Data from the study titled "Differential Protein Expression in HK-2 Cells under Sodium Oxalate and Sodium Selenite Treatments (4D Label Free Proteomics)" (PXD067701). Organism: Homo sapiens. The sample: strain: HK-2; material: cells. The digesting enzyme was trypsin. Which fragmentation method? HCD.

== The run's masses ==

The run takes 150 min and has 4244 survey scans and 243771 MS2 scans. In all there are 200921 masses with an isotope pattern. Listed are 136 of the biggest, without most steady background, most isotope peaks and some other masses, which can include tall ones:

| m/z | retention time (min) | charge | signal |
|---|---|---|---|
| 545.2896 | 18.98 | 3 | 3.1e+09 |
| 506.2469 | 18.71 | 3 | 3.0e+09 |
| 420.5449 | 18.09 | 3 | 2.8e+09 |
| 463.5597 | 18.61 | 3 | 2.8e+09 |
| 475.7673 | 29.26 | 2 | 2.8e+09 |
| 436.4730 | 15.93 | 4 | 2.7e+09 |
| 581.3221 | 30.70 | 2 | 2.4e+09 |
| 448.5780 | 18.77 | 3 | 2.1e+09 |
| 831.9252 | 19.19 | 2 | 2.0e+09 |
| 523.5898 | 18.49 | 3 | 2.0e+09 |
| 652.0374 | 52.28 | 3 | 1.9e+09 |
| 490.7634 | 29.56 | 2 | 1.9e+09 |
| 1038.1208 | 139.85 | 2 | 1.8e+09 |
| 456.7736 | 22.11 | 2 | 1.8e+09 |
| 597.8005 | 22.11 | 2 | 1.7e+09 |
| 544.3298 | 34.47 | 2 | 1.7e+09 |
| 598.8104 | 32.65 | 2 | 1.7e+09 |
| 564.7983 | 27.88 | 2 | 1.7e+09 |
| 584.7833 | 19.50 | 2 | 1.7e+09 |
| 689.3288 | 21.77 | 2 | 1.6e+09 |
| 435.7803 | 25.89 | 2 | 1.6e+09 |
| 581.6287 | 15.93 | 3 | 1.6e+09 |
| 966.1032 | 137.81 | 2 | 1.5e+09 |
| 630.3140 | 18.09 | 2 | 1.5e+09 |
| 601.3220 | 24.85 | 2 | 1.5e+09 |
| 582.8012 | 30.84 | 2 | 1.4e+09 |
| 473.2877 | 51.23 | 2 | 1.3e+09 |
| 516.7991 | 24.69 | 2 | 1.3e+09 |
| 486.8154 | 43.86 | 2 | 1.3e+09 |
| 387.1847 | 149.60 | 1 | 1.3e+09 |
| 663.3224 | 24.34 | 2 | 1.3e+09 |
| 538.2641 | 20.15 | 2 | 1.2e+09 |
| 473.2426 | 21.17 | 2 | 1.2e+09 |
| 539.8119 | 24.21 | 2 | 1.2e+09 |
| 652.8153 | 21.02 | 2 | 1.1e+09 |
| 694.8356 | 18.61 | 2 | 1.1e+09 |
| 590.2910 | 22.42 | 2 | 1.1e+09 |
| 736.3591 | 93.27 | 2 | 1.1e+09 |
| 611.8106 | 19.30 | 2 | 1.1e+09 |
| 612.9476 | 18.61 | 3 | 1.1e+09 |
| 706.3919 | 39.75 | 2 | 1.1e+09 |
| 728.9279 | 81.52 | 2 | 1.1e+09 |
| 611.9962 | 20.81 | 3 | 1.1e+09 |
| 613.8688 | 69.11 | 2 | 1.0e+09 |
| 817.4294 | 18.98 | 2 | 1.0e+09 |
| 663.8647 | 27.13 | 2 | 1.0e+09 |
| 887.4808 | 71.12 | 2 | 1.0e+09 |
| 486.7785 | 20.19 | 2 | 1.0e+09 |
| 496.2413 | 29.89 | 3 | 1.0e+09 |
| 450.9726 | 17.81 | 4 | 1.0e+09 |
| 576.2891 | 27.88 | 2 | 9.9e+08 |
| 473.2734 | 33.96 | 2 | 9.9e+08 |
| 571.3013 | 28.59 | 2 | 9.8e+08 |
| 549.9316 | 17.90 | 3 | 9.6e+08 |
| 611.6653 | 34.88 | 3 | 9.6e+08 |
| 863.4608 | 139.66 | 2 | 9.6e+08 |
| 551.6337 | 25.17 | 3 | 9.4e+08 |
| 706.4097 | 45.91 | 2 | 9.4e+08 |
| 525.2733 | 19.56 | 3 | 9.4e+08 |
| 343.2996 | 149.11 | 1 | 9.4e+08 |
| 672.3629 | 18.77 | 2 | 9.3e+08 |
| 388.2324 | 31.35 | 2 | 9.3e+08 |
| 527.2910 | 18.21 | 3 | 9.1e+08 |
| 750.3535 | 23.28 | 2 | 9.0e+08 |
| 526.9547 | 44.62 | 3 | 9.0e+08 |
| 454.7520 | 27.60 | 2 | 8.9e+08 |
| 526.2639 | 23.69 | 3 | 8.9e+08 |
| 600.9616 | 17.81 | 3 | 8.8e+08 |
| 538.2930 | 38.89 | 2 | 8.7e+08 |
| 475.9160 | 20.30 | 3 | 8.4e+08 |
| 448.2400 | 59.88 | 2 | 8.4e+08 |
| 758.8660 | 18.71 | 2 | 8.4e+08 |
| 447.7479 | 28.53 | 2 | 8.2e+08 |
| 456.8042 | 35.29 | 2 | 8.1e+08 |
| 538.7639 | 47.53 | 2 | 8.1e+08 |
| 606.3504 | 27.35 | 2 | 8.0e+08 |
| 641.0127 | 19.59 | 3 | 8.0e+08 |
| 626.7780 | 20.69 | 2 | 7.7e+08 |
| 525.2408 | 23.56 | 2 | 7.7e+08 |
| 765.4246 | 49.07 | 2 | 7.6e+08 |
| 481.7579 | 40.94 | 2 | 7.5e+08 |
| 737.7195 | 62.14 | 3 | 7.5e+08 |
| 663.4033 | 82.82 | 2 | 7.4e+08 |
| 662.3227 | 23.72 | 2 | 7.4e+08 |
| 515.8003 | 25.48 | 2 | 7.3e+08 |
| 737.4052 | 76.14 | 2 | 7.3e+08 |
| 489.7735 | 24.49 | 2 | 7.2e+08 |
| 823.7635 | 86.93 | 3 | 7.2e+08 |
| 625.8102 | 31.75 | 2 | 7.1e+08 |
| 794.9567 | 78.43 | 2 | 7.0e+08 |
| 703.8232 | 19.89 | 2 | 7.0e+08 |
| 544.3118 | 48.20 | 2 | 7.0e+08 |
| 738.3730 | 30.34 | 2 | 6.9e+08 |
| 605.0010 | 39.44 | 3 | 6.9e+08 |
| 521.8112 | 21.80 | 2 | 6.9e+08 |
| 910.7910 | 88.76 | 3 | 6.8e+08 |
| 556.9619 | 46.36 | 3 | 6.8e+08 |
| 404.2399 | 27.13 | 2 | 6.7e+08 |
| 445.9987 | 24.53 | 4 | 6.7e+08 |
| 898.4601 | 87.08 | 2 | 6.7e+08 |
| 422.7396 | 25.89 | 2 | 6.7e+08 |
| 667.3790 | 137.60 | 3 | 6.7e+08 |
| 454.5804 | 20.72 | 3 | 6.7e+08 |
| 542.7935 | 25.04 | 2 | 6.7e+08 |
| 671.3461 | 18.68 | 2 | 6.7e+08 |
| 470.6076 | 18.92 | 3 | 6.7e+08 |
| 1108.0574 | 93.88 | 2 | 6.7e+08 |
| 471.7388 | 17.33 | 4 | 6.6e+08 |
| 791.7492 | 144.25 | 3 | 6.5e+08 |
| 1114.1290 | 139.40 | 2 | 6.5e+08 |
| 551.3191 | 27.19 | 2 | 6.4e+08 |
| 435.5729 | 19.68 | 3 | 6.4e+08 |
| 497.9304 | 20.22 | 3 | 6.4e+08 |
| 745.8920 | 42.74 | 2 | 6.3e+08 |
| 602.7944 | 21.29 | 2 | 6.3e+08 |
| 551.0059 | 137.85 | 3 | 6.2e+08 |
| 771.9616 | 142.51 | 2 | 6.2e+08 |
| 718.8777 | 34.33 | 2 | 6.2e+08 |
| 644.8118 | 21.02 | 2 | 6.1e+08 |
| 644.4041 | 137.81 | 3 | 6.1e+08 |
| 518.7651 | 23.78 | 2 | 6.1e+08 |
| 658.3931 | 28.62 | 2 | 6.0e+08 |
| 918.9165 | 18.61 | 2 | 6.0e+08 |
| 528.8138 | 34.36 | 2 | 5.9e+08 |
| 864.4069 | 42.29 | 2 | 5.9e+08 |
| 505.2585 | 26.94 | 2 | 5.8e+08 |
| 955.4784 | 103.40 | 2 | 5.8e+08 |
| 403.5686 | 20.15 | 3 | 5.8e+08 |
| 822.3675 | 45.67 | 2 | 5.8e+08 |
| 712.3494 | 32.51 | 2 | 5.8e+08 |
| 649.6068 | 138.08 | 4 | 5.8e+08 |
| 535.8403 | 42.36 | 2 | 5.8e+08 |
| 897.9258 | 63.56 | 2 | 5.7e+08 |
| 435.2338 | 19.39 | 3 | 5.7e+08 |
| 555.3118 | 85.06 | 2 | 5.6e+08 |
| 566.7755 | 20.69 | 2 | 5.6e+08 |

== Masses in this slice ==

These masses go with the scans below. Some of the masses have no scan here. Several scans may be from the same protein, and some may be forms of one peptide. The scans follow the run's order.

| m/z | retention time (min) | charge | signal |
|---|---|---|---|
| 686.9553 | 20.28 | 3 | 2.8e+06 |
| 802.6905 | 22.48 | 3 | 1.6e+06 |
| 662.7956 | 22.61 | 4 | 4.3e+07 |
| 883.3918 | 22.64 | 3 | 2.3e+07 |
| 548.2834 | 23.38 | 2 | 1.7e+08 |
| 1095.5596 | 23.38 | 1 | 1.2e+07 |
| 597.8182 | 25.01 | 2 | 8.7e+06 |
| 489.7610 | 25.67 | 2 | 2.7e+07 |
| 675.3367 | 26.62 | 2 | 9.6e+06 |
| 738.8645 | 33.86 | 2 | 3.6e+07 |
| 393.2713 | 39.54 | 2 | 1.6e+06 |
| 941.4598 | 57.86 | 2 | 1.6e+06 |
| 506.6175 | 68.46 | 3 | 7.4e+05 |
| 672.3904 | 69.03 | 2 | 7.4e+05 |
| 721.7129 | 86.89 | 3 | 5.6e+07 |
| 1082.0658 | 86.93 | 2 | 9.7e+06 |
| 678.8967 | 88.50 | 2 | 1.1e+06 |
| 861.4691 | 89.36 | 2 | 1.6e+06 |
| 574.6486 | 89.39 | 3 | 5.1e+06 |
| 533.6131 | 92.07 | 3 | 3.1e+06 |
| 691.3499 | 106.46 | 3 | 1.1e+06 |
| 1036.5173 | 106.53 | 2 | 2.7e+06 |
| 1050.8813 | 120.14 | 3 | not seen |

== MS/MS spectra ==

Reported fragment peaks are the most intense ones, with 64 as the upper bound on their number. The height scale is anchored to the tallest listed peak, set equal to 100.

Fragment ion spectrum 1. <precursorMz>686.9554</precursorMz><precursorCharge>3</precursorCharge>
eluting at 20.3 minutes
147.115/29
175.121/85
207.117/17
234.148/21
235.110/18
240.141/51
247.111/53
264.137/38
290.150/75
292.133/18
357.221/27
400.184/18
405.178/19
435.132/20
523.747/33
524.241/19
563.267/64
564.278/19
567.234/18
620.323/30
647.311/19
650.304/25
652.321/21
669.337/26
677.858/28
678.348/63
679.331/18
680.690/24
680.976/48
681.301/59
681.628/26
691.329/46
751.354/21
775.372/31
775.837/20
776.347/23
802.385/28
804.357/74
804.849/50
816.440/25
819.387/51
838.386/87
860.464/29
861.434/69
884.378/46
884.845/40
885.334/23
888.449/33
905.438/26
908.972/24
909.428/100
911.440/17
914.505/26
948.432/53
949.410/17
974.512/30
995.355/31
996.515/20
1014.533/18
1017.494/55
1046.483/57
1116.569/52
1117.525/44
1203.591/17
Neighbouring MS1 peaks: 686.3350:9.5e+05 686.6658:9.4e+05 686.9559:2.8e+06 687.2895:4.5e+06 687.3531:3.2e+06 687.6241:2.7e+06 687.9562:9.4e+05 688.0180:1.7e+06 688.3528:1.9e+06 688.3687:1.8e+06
Best match: QYC[Carbamidomethyl]GSC[Carbamidomethyl]WAHASTSAMADR
Posterior probability: 99%
Protein: Cathepsin Z (CTSZ, Q9UBR2)
Explained peaks:
  175.121 y1 +R
  290.150 y2 +D
  563.267 y5 +AMA
  650.304 y6 +S
  751.354 y7 +T
  838.386 y8 +S
  909.428 y9 +A
  1046.483 y10 +H
  523.747 y10(2+)
  1117.525 y11 +A
  775.837 y14(2+) +SC[Carbamidomethyl]W
  804.357 y15(2+) +G
  884.378 y16(2+) +C[Carbamidomethyl]
  292.133 b2 +QY
  435.132 b3-17
  995.355 b8-18
  264.137 a2

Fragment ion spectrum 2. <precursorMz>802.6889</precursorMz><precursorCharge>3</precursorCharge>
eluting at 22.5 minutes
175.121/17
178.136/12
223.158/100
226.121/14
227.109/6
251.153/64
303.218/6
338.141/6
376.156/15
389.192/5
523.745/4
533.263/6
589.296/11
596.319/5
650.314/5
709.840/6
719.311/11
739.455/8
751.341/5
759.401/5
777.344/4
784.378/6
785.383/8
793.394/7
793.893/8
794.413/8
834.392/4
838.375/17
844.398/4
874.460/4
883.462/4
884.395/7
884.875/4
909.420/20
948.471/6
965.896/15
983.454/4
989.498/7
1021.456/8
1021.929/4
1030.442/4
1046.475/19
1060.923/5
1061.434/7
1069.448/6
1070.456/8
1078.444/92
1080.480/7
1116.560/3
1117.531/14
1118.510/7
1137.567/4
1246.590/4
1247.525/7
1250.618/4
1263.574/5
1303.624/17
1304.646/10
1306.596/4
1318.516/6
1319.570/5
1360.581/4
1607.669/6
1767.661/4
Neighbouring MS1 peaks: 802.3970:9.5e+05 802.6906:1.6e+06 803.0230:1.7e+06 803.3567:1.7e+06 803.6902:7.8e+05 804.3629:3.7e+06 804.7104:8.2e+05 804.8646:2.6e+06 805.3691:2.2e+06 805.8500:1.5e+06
Compared with scan 1, this peptide measures about 347.20 Da heavier. Recurring here: scan 1's y1, y7, y8, y9, y10, y10(2+) and y11.
Best match: HIPQYC[Carbamidomethyl]GSC[Carbamidomethyl]WAHASTSAMADR
Posterior probability: 90%
Protein: Cathepsin Z (CTSZ, Q9UBR2)
Explained peaks:
  175.121 y1 +R
  751.341 y7
  838.375 y8 +S
  909.420 y9 +A
  1046.475 y10 +H
  523.745 y10(2+)
  1117.531 y11 +A
  1607.669 y15
  965.896 y17(2+) +YC[Carbamidomethyl]
  1078.444 y19(2+) +PQ
  251.153 b2 +HI
  1360.581 b11
  1069.448 y19-18(2+)
  223.158 a2
  226.121 int(PQ)

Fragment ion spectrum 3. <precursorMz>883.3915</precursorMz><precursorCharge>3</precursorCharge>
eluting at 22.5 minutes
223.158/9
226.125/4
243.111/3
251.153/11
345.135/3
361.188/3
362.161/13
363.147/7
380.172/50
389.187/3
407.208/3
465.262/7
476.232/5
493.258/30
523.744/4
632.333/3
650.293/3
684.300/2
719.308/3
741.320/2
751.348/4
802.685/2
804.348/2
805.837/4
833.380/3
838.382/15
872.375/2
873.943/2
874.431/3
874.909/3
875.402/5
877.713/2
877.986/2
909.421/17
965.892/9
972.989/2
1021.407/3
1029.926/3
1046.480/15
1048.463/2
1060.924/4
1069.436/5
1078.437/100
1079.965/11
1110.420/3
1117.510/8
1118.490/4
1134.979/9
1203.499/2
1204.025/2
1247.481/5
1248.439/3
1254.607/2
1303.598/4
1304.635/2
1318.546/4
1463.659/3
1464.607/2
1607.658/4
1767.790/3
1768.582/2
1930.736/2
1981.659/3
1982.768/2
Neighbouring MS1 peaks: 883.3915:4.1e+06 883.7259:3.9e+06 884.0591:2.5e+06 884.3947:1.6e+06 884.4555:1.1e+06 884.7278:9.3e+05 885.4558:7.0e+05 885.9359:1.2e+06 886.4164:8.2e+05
Relative to scan 2, this peptide measures about 242.11 Da heavier. The peaks in common include that scan's y7, y8, y9, y10, y10(2+), y11, y17(2+) and y19(2+). Shifted by that mass: that scan's b2 to 493.258 (b4 here).
Best match: NQHIPQYC[Carbamidomethyl]GSC[Carbamidomethyl]WAHASTSAMADR
Posterior probability: 99%
Protein: Cathepsin Z (CTSZ, Q9UBR2)
Explained peaks:
  361.188 y3 +ADR
  650.293 y6 +SAM
  751.348 y7 +T
  838.382 y8 +S
  909.421 y9 +A
  1046.480 y10 +H
  523.744 y10(2+)
  1117.510 y11 +A
  1303.598 y12 +W
  804.348 y15(2+) +GSC[Carbamidomethyl]
  965.892 y17(2+) +YC[Carbamidomethyl]
  1029.926 y18(2+) +Q
  1078.437 y19(2+) +P
  802.685 y21(3+) +HI
  243.111 b2 +NQ
  380.172 b3 +H
  493.258 b4 +I
  1021.407 y18-17(2+)
  1069.436 y19-18(2+)
  362.161 b3-18
  363.147 b3-17
  476.232 b4-17
  465.262 a4
  877.713 parent-17(3+)
  223.158 int(HI-28)
  251.153 int(HI)
  389.187 int(PQY)

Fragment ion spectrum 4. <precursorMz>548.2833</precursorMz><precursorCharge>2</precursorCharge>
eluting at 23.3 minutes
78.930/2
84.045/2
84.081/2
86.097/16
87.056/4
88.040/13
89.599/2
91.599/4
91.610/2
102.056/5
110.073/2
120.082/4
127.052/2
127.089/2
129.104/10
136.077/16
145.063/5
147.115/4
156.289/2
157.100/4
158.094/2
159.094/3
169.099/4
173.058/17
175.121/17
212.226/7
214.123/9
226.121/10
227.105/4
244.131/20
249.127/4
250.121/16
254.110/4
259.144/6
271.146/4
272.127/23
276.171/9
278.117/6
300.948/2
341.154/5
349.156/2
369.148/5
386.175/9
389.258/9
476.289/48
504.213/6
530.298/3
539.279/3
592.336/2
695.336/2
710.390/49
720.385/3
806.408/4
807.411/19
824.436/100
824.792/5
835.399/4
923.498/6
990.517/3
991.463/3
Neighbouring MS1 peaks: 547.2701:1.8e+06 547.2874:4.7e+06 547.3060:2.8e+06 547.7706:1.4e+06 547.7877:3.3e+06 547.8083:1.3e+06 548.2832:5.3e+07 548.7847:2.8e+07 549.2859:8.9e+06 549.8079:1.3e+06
Best match: DGVNYASITR
Posterior probability: 99%
Protein: Cathepsin Z (CTSZ, Q9UBR2)
Explained peaks:
  175.121 y1 +R
  276.171 y2 +T
  389.258 y3 +I
  476.289 y4 +S
  710.390 y6 +YA
  824.436 y7 +N
  923.498 y8 +V
  173.058 b2 +DG
  272.127 b3 +V
  386.175 b4 +N
  158.094 y1-17
  259.144 y2-17
  530.298 y5-17
  807.411 y7-17
  369.148 b4-17
  88.040 a1
  145.063 a2
  244.131 a3
  539.279 parent-18(2+)
  129.104 int(GV-28)
  157.100 int(GV)
  214.123 int(VN)
  250.121 int(NY-28)
  271.146 int(GVN)
  278.117 int(NY)
  349.156 int(NYA)
  86.097 imm. L/I
  87.056 imm. N
  136.077 imm. Y

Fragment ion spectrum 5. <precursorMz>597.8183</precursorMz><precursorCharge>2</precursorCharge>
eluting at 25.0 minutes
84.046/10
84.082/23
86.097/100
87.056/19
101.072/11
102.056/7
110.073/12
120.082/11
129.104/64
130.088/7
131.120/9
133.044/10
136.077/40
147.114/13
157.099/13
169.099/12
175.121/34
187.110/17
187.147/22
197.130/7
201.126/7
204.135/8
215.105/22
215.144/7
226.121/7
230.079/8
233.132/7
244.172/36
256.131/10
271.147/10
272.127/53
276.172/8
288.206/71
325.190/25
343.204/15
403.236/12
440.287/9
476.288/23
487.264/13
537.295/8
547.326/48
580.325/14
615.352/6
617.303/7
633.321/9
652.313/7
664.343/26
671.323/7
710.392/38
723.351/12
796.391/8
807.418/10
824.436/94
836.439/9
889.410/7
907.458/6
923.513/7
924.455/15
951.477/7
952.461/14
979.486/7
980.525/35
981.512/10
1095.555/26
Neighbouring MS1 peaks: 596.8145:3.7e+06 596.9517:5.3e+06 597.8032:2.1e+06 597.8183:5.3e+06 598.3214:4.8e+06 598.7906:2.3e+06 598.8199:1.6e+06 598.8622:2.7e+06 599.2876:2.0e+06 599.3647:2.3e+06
Against scan 4, the neutral mass is about 99.07 Da heavier. Shared peaks include that scan's y1, y2, y4, y6, y7 and y8. Shifted by that mass: that scan's b2 to 272.127 (b3 here).
Best match: VDGVNYASITR
Posterior probability: 99%
Protein: Cathepsin Z (CTSZ, Q9UBR2)
Explained peaks:
  175.121 y1 +R
  276.172 y2 +T
  476.288 y4 +SI
  547.326 y5 +A
  710.392 y6 +Y
  824.436 y7 +N
  923.513 y8 +V
  980.525 y9 +G
  1095.555 y10 +D
  215.105 b2 +VD
  272.127 b3 +G
  187.110 a2
  129.104 int(GV-28)
  157.099 int(GV)
  201.126 int(SI)
  86.097 imm. L/I
  87.056 imm. N
  136.077 imm. Y

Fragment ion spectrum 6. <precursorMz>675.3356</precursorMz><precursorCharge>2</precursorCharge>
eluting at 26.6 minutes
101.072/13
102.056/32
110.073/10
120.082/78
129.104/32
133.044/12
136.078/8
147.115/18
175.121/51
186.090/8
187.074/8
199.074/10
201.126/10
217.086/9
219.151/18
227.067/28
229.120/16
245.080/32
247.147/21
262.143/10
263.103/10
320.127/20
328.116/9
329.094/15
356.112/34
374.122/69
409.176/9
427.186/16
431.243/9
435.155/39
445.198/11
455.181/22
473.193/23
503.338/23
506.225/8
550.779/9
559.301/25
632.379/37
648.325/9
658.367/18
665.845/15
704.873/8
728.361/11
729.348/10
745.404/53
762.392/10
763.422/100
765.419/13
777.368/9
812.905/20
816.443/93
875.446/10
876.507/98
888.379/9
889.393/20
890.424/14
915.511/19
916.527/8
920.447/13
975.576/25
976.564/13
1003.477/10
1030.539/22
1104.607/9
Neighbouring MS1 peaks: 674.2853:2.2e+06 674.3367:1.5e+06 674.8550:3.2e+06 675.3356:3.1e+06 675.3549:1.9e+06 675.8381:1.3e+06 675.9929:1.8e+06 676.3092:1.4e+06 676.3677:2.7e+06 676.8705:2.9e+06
Best match: DGFDVASVQQQR
Posterior probability: 99%
Protein: Perilipin-3 (PLIN3, O60664)
Explained peaks:
  175.121 y1 +R
  431.243 y3 +QQ
  559.301 y4 +Q
  658.367 y5 +V
  745.404 y6 +S
  816.443 y7 +A
  915.511 y8 +V
  1030.539 y9 +D
  320.127 b3 +DGF
  435.155 b4 +D
  101.072 imm. Q
  120.082 imm. F

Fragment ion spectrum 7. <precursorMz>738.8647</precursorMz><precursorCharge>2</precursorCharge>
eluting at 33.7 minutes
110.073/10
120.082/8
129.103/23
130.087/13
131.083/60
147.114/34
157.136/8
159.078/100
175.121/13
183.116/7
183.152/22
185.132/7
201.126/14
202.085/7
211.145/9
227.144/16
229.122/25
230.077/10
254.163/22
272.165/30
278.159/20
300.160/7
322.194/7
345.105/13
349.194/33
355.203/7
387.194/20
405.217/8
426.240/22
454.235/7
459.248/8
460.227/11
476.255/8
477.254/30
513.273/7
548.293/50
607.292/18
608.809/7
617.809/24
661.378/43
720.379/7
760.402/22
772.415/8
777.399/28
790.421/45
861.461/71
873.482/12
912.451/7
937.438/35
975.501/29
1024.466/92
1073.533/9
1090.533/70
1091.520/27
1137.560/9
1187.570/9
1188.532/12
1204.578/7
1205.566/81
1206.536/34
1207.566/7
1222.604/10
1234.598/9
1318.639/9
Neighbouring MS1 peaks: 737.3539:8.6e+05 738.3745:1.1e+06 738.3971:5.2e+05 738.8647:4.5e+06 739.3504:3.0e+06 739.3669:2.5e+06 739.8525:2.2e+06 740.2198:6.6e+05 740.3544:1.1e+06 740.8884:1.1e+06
Best match: ANGPISC[Carbamidomethyl]GIMATER
Posterior probability: 99%
Protein: Cathepsin Z (CTSZ, Q9UBR2)
Explained peaks:
  175.121 y1 +R
  405.217 y3 +TE
  476.255 y4 +A
  607.292 y5 +M
  720.379 y6 +I
  777.399 y7 +G
  937.438 y8 +C[Carbamidomethyl]
  1024.466 y9 +S
  1137.560 y10 +I
  1234.598 y11 +P
  617.809 y11(2+)
  387.194 y3-18
  608.809 y11-18(2+)

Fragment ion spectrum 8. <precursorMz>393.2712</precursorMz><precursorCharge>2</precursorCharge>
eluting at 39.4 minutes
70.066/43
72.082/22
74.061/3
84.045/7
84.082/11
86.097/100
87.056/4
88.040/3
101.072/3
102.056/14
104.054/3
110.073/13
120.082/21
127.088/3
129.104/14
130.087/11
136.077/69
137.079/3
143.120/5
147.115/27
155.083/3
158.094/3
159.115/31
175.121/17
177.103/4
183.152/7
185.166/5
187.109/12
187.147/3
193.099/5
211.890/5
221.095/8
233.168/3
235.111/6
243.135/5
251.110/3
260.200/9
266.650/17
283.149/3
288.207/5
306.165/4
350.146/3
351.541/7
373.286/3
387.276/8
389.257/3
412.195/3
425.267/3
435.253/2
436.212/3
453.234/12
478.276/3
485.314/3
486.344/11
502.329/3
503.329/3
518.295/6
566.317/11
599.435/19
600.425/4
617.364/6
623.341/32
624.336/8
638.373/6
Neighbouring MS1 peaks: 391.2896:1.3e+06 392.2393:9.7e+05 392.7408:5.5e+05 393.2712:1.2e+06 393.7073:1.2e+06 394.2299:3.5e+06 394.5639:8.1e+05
Best match: SVIVVLR
Posterior probability: 80%
Protein: Small nuclear ribonucleoprotein Sm D2 (SNRPD2, P62316), if the peptide is right
Explained peaks:
  175.121 y1 +R
  288.207 y2 +L
  387.276 y3 +V
  486.344 y4 +V
  599.435 y5 +I
  187.109 b2 +SV
  158.094 y1-17
  159.115 a2
  72.082 imm. V
  86.097 imm. L/I

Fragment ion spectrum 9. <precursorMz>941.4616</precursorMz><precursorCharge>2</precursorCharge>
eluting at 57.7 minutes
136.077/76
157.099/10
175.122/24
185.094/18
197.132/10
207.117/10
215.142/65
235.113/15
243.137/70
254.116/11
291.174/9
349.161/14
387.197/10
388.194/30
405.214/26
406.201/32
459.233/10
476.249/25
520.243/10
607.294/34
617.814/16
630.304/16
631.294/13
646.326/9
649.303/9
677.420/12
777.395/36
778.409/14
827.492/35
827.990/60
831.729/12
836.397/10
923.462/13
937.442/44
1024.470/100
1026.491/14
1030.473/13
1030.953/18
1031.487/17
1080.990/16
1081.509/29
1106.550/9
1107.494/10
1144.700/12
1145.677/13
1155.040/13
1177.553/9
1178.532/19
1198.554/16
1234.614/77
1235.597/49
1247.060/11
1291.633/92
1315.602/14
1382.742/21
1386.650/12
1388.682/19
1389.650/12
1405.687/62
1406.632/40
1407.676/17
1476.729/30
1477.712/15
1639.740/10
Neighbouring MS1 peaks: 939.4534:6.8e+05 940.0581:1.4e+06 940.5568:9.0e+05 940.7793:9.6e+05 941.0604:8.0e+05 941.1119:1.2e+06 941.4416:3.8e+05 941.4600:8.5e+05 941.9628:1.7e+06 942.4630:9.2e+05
Against scan 7, the neutral mass is about 405.19 Da heavier. Recurring here: that scan's y3, y4, y5, y7, y8, y9, y11 and y11(2+).
Best match: EIYANGPISC[Carbamidomethyl]GIMATER
Posterior probability: 99%
Protein: Cathepsin Z (CTSZ, Q9UBR2)
Explained peaks:
  175.122 y1 +R
  405.214 y3 +TE
  476.249 y4 +A
  607.294 y5 +M
  777.395 y7 +GI
  937.442 y8 +C[Carbamidomethyl]
  1024.470 y9 +S
  1234.614 y11 +PI
  617.814 y11(2+)
  1291.633 y12 +G
  646.326 y12(2+)
  1405.687 y13 +N
  1476.729 y14 +A
  1639.740 y15 +Y
  243.137 b2 +EI
  406.201 b3 +Y
  1406.632 b13
  1477.712 b14 +A
  387.197 y3-18
  388.194 b3-18
  459.233 b4-18
  630.304 b6-18
  1389.650 b13-17
  215.142 a2
  136.077 imm. Y

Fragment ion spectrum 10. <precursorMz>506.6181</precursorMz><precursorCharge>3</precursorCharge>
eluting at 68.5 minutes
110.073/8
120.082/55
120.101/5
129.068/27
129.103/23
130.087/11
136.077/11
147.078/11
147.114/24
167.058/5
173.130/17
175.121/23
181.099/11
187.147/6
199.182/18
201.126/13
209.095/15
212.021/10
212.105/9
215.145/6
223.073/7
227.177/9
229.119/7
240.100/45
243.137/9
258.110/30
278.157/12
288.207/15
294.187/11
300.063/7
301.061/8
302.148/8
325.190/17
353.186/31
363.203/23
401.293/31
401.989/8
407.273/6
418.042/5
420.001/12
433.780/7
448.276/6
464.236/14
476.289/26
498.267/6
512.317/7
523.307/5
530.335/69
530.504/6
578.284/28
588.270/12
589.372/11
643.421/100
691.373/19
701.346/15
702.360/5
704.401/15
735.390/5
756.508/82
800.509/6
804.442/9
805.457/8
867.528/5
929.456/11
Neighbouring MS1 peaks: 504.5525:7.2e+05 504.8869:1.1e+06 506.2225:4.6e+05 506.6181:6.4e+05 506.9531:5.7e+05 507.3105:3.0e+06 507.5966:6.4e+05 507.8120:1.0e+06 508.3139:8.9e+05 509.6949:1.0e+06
Best match: GSDKEAILDIITSR
Posterior probability: 90%
Protein: Annexin A6 (ANXA6, P08133)
Explained peaks:
  175.121 y1 +R
  363.203 y3 +TS
  476.289 y4 +I
  589.372 y5 +I
  704.401 y6 +D
  588.270 b6
  701.346 b7 +I
  929.456 b9 +LD

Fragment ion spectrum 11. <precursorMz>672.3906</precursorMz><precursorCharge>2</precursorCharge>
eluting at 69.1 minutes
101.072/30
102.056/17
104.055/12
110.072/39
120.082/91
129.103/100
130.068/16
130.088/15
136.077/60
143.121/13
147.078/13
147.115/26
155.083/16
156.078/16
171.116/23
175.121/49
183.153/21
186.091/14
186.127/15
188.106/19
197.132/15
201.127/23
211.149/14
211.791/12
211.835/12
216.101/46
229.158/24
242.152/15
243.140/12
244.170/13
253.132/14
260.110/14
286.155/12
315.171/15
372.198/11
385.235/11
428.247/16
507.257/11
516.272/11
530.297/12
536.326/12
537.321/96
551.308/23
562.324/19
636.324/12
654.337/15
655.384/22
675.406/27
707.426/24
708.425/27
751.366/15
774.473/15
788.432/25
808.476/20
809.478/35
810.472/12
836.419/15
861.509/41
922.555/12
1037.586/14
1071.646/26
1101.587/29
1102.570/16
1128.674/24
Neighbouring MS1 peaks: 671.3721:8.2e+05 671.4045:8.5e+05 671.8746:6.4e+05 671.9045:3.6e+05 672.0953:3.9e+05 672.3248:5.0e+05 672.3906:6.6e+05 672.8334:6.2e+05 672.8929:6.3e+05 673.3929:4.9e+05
Best match: NTGPLSVLTQSVK
Posterior probability: 99%
Protein: Small nuclear ribonucleoprotein Sm D2 (SNRPD2, P62316)
Explained peaks:
  147.115 y1 +K
  562.324 y5
  675.406 y6 +L
  774.473 y7 +V
  861.509 y8 +S
  1071.646 y10 +PL
  536.326 y10(2+)
  1128.674 y11 +G
  216.101 b2 +NT
  129.103 y1-18
  130.088 y1-17
  229.158 y2-17
  188.106 a2
  101.072 imm. Q

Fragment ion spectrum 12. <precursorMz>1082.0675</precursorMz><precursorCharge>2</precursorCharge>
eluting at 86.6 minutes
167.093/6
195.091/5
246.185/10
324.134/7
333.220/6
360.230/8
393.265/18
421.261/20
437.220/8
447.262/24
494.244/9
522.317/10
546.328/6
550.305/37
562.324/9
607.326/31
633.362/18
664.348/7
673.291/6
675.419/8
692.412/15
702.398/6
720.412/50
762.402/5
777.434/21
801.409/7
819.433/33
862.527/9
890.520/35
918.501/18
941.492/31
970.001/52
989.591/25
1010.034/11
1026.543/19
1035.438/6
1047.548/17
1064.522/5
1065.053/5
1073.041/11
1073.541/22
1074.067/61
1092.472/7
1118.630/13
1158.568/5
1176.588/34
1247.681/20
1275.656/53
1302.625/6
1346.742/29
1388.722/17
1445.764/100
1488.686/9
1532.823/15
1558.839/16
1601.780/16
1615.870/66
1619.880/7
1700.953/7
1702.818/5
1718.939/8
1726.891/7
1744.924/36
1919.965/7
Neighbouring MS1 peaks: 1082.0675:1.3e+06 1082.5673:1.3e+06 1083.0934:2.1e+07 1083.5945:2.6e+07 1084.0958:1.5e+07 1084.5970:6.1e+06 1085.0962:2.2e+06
Relative to scan 11, this peptide measures about 819.35 Da heavier. Recurring here: that scan's y5 and y6. Shifted by that mass: that scan's b2 to 1035.438 (b8 here).
Best match: REEEEFNTGPLSVLTQSVK
Posterior probability: 90%
Protein: Small nuclear ribonucleoprotein Sm D2 (SNRPD2, P62316)
Explained peaks:
  246.185 y2 +VK
  333.220 y3 +S
  562.324 y5 +TQ
  675.419 y6 +L
  1619.880 y15
  673.291 b5
  1035.438 b8 +FNT
  1092.472 b9 +G
  1302.625 b11 +PL
  1488.686 b13 +SV
  1601.780 b14 +L
  801.409 b14(2+)
  1702.818 b15 +T
  1073.041 parent-18(2+)
  1073.541 parent-17(2+)

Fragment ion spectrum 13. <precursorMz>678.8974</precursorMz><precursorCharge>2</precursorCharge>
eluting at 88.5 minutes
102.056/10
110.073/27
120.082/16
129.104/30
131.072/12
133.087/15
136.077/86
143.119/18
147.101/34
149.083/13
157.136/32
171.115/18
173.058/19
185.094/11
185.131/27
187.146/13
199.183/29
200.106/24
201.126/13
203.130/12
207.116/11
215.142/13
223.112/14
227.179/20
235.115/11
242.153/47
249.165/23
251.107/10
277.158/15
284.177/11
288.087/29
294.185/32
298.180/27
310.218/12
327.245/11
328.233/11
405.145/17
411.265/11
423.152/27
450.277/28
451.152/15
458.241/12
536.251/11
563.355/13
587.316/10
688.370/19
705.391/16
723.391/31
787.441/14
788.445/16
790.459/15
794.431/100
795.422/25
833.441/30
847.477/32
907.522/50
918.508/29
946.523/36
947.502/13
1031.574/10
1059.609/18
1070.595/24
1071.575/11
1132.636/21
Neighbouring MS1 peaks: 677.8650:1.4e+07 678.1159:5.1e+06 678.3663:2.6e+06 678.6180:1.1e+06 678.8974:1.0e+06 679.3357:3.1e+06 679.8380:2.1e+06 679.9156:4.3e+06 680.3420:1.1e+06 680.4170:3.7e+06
Best match: SPLLLQQISAMR
Posterior probability: 70%
Protein: Dynactin subunit 1 (DCTN1, Q14203), if the peptide is right
Explained peaks:
  833.441 y7
  946.523 y8 +L
  1059.609 y9 +L
  185.094 b2 +SP
  298.180 b3 +L
  411.265 b4 +L

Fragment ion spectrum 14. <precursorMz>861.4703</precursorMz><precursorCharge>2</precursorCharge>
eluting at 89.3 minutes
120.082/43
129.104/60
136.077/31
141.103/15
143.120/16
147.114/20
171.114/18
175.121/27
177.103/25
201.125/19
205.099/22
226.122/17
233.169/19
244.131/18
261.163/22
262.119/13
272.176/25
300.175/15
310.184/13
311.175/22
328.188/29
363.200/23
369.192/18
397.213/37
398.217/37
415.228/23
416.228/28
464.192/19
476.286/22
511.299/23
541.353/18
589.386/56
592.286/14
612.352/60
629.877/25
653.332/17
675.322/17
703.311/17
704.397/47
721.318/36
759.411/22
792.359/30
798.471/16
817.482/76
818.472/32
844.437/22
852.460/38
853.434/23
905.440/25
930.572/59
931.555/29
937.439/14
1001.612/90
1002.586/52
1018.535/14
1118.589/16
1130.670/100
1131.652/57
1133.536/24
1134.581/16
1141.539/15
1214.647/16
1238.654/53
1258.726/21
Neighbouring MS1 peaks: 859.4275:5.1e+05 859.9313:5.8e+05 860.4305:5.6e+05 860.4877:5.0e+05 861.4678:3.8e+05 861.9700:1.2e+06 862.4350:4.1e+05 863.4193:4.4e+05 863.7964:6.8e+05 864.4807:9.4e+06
Relative to scan 10, this peptide measures about 204.09 Da heavier. Shared peaks include that scan's y1, y3, y4 and y6. Shifted by that mass: that scan's b6 to 792.359 (b8 here), b7 to 905.440 (b9 here), b9 to 1133.536 (b11 here).
Best match: GFGSDKEAILDIITSR
Posterior probability: 99%
Protein: Annexin A6 (ANXA6, P08133)
Explained peaks:
  175.121 y1 +R
  363.200 y3 +TS
  476.286 y4 +I
  704.397 y6 +DI
  817.482 y7 +L
  930.572 y8 +I
  1001.612 y9 +A
  1258.726 y11 +KE
  629.877 y11(2+)
  759.411 y14(2+) +GSD
  205.099 b2 +GF
  262.119 b3 +G
  721.318 b7
  792.359 b8 +A
  905.440 b9 +I
  1018.535 b10 +L
  1133.536 b11 +D
  703.311 b7-18
  177.103 a2
  852.460 parent-18(2+)
  120.082 imm. F

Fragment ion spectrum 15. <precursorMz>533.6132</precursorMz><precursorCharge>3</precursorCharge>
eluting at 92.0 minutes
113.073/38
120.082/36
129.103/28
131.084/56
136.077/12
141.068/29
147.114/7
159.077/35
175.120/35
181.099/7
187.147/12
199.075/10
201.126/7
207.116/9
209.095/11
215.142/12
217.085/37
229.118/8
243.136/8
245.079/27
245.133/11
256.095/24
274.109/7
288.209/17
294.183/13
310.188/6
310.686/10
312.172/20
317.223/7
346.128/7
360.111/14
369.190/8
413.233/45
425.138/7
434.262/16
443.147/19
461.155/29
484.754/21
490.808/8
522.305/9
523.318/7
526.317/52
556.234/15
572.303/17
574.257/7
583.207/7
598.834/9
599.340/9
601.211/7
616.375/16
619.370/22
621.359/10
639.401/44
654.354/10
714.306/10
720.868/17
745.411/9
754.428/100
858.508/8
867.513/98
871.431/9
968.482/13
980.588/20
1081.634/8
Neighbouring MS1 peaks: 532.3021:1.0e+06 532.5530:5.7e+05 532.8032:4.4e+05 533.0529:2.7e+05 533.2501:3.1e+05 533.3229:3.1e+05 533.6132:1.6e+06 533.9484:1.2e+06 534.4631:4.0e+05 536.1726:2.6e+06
Best match: GTDEDTIIDIITHR
Posterior probability: 99%
Protein: Annexin A6 (ANXA6, P08133)
Explained peaks:
  175.120 y1 +R
  312.172 y2 +H
  413.233 y3 +T
  207.116 y3(2+)
  526.317 y4 +I
  639.401 y5 +I
  754.428 y6 +D
  867.513 y7 +I
  434.262 y7(2+)
  980.588 y8 +I
  490.808 y8(2+)
  1081.634 y9 +T
  598.834 y10(2+) +D
  720.868 y12(2+) +DE
  159.077 b2 +GT
  274.109 b3 +D
  654.354 y11-18(2+)
  141.068 b2-18
  256.095 b3-18
  601.211 b6-18
  714.306 b7-18
  131.084 a2
  187.147 int(TI-28)
  199.075 int(TD-18)
  201.126 int(ID-28)
  215.142 int(TI)
  217.085 int(TD)
  229.118 int(ID)
  245.079 int(DE)
  346.128 int(TDE)
  461.155 int(TDED)
  599.340 y10(2+)+i

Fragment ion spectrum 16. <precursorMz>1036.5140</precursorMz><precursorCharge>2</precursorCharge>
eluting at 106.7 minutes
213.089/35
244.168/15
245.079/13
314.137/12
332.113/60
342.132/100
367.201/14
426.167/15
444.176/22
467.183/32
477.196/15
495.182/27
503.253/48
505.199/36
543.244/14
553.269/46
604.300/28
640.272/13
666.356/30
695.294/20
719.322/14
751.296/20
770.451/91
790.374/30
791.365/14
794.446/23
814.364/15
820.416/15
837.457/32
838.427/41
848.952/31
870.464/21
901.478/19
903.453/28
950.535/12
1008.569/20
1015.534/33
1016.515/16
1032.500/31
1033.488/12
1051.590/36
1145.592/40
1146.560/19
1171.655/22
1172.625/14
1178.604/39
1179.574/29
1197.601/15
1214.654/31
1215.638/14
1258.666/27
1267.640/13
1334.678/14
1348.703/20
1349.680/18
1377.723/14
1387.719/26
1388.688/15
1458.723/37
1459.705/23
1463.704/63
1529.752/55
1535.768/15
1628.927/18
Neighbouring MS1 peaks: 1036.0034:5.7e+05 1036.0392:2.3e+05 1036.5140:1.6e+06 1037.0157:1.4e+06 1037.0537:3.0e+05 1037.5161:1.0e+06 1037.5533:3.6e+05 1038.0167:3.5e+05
Best match: EDAQVAAEILEIADTPSGDK
Posterior probability: 90%
Protein: Annexin A6 (ANXA6, P08133)
Explained peaks:
  503.253 y5
  604.300 y6 +T
  719.322 y7 +D
  790.374 y8 +A
  903.453 y9 +I
  1032.500 y10 +E
  1145.592 y11 +L
  1258.666 y12 +I
  1387.719 y13 +E
  1458.723 y14 +A
  1529.752 y15 +A
  245.079 b2 +ED
  444.176 b4 +AQ
  543.244 b5 +V
  814.364 b8 +AAE
  426.167 b4-18
  314.137 int(DTP)

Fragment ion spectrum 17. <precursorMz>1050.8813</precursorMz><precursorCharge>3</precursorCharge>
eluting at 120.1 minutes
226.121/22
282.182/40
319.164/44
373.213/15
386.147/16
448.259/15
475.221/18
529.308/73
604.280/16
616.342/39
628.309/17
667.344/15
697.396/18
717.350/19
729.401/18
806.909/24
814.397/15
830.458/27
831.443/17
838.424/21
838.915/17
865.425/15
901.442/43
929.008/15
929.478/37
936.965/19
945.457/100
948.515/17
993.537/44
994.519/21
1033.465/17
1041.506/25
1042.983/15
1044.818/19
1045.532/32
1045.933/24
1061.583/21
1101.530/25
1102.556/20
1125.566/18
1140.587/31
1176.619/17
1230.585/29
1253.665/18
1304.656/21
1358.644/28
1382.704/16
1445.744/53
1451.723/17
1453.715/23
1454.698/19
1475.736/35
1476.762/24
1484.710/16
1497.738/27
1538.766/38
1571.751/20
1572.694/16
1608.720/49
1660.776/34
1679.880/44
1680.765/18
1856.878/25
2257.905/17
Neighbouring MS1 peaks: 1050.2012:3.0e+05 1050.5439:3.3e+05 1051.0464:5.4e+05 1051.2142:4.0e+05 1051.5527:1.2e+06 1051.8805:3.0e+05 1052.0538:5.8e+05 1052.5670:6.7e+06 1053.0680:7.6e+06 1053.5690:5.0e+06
Best match: RQVEDLQATFSSIHSFQDLSSSILAQSR
Posterior probability: 90%
Protein: Perilipin-3 (PLIN3, O60664)
Explained peaks:
  948.515 y9
  1061.583 y10 +L
  1176.619 y11 +D
  1304.656 y12 +Q
  1451.723 y13 +F
  1538.766 y14 +S
  838.424 y15(2+) +H
  1497.738 y27(2+)
  628.309 b5
  1475.736 b13
  806.909 b14(2+) +H
  929.478 y17-18(2+)

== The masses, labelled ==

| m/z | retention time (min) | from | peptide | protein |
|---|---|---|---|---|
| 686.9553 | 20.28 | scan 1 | QYC[Carbamidomethyl]GSC[Carbamidomethyl]WAHASTSAMADR | CTSZ |
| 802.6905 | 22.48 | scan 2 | HIPQYC[Carbamidomethyl]GSC[Carbamidomethyl]WAHASTSAMADR | CTSZ |
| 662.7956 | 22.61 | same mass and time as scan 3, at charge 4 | NQHIPQYC[Carbamidomethyl]GSC[Carbamidomethyl]WAHASTSAMADR | CTSZ |
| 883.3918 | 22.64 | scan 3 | NQHIPQYC[Carbamidomethyl]GSC[Carbamidomethyl]WAHASTSAMADR | CTSZ |
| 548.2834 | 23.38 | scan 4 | DGVNYASITR | CTSZ |
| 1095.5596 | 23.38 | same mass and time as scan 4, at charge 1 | DGVNYASITR | CTSZ |
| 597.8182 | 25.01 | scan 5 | VDGVNYASITR | CTSZ |
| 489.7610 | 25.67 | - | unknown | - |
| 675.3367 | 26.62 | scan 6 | DGFDVASVQQQR | PLIN3 |
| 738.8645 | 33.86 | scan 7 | ANGPISC[Carbamidomethyl]GIMATER | CTSZ |
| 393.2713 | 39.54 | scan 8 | SVIVVLR (uncertain) | SNRPD2, if the peptide is right |
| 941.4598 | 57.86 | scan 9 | EIYANGPISC[Carbamidomethyl]GIMATER | CTSZ |
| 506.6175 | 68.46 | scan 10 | GSDKEAILDIITSR | ANXA6 |
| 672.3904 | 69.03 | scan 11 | NTGPLSVLTQSVK | SNRPD2 |
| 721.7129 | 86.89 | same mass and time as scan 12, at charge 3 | REEEEFNTGPLSVLTQSVK | SNRPD2 |
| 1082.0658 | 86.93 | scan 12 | REEEEFNTGPLSVLTQSVK | SNRPD2 |
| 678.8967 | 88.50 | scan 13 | SPLLLQQISAMR (uncertain) | DCTN1, if the peptide is right |
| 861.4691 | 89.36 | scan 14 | GFGSDKEAILDIITSR | ANXA6 |
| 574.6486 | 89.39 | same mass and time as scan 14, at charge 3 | GFGSDKEAILDIITSR | ANXA6 |
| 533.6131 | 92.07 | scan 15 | GTDEDTIIDIITHR | ANXA6 |
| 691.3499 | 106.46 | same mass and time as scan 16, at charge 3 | EDAQVAAEILEIADTPSGDK | ANXA6 |
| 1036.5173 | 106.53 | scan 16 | EDAQVAAEILEIADTPSGDK | ANXA6 |
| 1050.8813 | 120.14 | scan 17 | RQVEDLQATFSSIHSFQDLSSSILAQSR | PLIN3 |

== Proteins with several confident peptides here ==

- Scans 1, 2, 3, 4, 5, 7 and 9: 7 peptides of Cathepsin Z (CTSZ, Q9UBR2). These scans cover residues 71-104 and 205-221 of its 303 residues.
- Scans 6 and 17: 2 peptides of Perilipin-3 (PLIN3, O60664). These scans cover residues 219-230 and 364-391 of its 434 residues.
- Scans 10, 14, 15 and 16: 4 peptides of Annexin A6 (ANXA6, P08133). These scans cover residues 35-50, 380-393 and 521-540 of its 673 residues.
- Scans 11 and 12: 2 peptides of Small nuclear ribonucleoprotein Sm D2 (SNRPD2, P62316). These scans cover residues 19-37 of its 118 residues. Scan 8 may belong here too.